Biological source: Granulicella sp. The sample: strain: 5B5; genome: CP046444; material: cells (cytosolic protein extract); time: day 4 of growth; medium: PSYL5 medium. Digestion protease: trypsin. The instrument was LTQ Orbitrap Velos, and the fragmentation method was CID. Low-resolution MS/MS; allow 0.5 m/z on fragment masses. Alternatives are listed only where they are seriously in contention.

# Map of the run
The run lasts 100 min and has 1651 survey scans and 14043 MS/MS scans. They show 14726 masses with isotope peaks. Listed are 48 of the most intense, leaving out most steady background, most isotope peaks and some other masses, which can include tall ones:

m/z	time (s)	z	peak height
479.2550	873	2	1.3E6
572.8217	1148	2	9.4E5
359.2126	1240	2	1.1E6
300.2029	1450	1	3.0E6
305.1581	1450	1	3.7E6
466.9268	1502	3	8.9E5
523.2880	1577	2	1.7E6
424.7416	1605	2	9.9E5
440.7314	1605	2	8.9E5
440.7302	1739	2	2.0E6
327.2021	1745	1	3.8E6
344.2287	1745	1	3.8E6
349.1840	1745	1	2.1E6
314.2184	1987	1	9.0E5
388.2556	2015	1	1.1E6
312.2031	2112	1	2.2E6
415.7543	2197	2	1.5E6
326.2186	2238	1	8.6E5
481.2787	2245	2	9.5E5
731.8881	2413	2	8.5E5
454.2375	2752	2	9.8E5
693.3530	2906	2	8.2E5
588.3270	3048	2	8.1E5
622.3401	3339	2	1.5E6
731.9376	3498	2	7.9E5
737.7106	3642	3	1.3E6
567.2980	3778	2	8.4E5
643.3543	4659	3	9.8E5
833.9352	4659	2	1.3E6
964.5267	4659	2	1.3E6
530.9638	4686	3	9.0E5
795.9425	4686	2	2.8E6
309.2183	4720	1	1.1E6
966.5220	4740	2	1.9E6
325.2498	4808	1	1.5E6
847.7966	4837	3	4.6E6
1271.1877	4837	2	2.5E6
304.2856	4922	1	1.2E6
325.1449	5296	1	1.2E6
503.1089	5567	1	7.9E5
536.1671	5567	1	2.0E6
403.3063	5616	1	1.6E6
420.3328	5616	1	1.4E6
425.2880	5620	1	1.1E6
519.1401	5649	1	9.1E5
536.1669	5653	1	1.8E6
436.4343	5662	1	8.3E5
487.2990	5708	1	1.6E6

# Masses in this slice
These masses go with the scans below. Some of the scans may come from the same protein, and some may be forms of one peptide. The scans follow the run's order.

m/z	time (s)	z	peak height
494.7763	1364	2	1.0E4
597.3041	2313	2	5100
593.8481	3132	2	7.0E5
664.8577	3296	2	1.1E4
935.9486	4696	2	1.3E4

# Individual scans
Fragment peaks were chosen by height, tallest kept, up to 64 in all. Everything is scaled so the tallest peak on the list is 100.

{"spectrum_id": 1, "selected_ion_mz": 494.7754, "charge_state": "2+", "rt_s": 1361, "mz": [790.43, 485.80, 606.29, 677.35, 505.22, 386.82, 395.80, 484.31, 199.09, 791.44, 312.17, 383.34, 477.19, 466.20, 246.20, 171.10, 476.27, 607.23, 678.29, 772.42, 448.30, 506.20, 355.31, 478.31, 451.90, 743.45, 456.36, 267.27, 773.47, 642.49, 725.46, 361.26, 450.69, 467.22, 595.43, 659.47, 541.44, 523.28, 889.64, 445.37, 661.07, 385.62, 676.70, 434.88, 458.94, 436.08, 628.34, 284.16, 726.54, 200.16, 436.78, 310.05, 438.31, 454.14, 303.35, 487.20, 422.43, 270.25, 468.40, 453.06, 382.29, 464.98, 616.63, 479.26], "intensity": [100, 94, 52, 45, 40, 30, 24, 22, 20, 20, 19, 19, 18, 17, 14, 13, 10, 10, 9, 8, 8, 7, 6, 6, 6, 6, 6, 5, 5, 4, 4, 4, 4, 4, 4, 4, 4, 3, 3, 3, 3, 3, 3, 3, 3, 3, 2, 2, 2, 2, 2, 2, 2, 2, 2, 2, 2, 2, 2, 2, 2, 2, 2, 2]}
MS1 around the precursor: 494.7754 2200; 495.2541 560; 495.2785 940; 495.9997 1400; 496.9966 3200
Annotation:
y_2 246.20
y_3 361.26
y_4 448.30
y_5 505.22
y_6 606.29
y_7 677.35
y_8 790.43
y_8++ 395.80
y_9 889.64
y_9++ 445.37
b_2 199.09
b_3 312.17
b_4 383.34
b_5 484.31
b_6 541.44
b_7 628.34
b_8 743.45
y_5-H2O 487.20
y_8-H2O 772.42
y_8-H2O++ 386.82
b_6-H2O 523.28
b_8-H2O 725.46
a_2 171.10
a_3 284.16
a_4 355.31
a_5 456.36
p-H2O++ 485.80
y_5 13C 506.20
y_6 13C 607.23
y_7 13C 678.29
b_8-H2O 13C 726.54
y_8 13C 791.44
Call: VVIATGSDAR (confident)
Protein: Dihydrolipoyl dehydrogenase (GRAN_1815, A0A4Q0T452, Granulicella sibirica)

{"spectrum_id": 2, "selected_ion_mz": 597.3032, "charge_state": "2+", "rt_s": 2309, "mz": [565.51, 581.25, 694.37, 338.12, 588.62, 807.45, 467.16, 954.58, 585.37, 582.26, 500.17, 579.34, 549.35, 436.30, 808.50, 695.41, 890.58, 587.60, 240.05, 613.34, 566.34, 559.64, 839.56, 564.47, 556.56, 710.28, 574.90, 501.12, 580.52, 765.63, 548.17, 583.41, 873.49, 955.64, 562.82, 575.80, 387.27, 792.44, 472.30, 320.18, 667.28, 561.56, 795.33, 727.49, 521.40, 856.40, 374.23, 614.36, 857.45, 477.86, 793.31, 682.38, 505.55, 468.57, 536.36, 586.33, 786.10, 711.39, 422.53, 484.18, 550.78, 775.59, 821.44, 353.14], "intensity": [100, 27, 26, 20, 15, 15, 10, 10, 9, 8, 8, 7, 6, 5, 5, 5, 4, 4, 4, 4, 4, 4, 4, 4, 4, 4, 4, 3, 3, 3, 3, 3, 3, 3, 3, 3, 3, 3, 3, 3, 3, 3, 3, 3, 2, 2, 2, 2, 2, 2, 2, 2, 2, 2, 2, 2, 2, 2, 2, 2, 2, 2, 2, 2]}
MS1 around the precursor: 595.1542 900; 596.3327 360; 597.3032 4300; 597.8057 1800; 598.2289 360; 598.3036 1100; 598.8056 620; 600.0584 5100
Annotation:
y_2 338.12
y_3 467.16
y_4 581.25
y_5 694.37
y_6 807.45
y_7 954.58
b_2 240.05
b_3 387.27
b_4 500.17
b_5 613.34
b_6 727.49
b_7 856.40
y_2-H2O 320.18
b_6-NH3 710.28
a_5 585.37
p-H2O++ 588.62
b_4 13C 501.12
y_4 13C 582.26
y_5 13C 695.41
b_6-NH3 13C 711.39
y_6 13C 808.50
y_7 13C 955.64
Call: [Gln->pyro-Glu]-QKM[Oxidation]LLNEYR (confident)
Protein: Probable Fe(2+)-trafficking protein (HDF16_001509, A0A7W8E337, Granulicella aggregans)

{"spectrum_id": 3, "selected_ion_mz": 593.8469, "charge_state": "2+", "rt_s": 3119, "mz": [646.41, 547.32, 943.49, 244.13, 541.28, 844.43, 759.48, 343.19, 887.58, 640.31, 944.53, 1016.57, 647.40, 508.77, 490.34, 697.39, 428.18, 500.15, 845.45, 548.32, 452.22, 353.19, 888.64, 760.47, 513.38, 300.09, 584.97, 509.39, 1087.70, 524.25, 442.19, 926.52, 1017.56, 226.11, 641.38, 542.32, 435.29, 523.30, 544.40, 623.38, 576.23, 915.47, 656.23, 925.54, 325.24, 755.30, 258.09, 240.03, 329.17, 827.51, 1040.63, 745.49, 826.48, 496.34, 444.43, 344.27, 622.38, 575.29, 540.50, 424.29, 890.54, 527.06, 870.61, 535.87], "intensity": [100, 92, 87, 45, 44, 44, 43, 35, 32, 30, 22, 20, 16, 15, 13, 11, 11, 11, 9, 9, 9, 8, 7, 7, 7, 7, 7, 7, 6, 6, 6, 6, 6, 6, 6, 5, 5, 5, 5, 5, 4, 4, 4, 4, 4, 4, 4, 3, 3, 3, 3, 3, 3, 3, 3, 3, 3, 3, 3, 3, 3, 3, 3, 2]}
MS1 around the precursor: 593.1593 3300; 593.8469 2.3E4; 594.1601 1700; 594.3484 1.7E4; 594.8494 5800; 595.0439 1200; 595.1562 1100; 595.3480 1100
Annotation: no ion series assigned
Call: no confident match

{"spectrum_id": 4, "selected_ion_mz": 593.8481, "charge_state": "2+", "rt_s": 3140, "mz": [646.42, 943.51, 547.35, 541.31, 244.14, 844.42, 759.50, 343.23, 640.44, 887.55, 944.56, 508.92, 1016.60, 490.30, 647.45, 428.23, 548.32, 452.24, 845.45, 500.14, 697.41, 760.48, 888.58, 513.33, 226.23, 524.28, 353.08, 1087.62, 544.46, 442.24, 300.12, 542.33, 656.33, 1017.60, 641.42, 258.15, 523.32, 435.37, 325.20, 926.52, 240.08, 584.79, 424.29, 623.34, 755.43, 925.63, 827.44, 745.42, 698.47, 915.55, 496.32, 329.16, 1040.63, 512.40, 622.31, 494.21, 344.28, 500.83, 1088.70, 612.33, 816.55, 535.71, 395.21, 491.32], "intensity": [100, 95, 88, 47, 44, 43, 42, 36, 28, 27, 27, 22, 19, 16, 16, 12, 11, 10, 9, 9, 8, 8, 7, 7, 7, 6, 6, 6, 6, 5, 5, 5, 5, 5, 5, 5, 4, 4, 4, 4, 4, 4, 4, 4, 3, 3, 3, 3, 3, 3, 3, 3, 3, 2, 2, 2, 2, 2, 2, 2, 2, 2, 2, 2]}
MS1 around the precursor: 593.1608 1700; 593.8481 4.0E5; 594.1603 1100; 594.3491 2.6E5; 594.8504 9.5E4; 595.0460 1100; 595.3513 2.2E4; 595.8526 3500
Annotation: no ion series assigned
Call: unknown

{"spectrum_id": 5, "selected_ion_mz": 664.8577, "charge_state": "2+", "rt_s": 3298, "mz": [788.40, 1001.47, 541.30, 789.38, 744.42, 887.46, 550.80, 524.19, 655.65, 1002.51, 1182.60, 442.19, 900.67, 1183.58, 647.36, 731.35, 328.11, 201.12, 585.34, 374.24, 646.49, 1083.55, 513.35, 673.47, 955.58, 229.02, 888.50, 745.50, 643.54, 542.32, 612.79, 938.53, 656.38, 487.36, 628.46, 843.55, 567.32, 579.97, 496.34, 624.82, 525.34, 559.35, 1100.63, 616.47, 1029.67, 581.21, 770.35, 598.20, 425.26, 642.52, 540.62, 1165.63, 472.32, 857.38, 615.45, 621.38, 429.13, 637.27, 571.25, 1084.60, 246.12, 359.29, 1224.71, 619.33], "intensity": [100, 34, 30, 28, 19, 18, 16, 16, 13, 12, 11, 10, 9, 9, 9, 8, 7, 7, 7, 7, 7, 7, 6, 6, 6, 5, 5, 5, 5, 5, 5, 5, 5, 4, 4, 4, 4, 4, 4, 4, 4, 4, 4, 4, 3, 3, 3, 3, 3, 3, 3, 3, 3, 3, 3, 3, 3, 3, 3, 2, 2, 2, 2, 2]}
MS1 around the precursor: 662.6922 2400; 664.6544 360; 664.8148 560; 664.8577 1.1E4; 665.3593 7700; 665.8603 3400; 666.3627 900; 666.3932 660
Annotation:
y_2 246.12
y_3 374.24
y_4 487.36
y_5 616.47
y_6 731.35
y_7 788.40
y_8 887.46
y_9 1001.47
y_10 1100.63
y_10++ 550.80
b_2 229.02
b_3 328.11
b_4 442.19
b_5 541.30
b_9 955.58
b_11 1182.60
y_7-H2O 770.35
b_4-NH3 425.26
b_5-NH3 524.19
b_9-NH3 938.53
b_11-NH3 1165.63
a_2 201.12
a_5 513.35
p-H2O++ 655.65
b_5-NH3 13C 525.34
b_5 13C 542.32
y_7 13C 789.38
y_8 13C 888.50
y_9 13C 1002.51
b_11 13C 1183.58
Call: DLVNVGDEIQVK (confident)
Protein: Small ribosomal subunit protein bS1 (GRAN_1974, A0A4V1L6B3, Granulicella sibirica)

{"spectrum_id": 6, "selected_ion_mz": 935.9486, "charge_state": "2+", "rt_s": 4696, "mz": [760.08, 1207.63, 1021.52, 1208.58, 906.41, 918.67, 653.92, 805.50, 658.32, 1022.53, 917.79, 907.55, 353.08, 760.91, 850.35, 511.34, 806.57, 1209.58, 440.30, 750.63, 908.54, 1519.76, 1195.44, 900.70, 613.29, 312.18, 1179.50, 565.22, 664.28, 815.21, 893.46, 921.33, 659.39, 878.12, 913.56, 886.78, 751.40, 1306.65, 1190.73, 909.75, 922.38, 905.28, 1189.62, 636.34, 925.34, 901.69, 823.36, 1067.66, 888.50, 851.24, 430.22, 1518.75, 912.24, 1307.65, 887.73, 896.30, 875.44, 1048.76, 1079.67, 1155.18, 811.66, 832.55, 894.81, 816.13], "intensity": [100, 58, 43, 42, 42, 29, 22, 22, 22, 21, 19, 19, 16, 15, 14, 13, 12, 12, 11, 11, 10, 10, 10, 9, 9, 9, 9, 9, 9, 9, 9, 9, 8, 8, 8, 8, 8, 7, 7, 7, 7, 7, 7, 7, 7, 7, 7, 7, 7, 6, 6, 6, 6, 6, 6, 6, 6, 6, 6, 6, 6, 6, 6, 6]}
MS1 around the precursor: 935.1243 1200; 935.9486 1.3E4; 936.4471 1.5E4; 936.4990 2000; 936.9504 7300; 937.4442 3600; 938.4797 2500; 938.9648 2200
Annotation:
y_2 312.18
y_3 440.30
y_4 511.34
y_5 658.32
y_6 805.50
y_7 906.41
y_8 1021.52
y_9 1207.63
y_10 1306.65
y_10++ 653.92
y_12 1518.75
y_12++ 760.08
b_3 353.08
b_5 565.22
b_6 664.28
b_7 850.35
y_7-H2O 888.50
y_9-H2O 1189.62
b_7-H2O 832.55
b_10-H2O 1195.44
a_6 636.34
y_5 13C 659.39
y_6 13C 806.57
b_7 13C 851.24
y_7 13C 907.55
y_8 13C 1022.53
y_9 13C 1208.58
y_10 13C 1307.65
Call: [Gln->pyro-Glu]-QLQPDVWDTFFAQHR (confident)
Protein: Small ribosomal subunit protein bS1 (GRAN_1974, A0A4V1L6B3, Granulicella sibirica)

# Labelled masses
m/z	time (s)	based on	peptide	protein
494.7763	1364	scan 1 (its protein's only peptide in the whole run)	VVIATGSDAR	Dihydrolipoyl dehydrogenase (A0A4Q0T452) (rests on one peptide)
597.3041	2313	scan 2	[Gln->pyro-Glu]-QKM[Oxidation]LLNEYR	Probable Fe(2+)-trafficking protein (A0A7W8E337)
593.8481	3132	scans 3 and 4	no label	-
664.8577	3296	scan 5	DLVNVGDEIQVK	Small ribosomal subunit protein bS1 (A0A4V1L6B3)
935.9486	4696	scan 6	[Gln->pyro-Glu]-QLQPDVWDTFFAQHR	Small ribosomal subunit protein bS1 (A0A4V1L6B3)

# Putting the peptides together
- Scans 5 and 6: 2 peptides of Small ribosomal subunit protein bS1 (GRAN_1974, A0A4V1L6B3, Granulicella sibirica). These scans cover residues 320-331 and 522-536 of its 658 residues.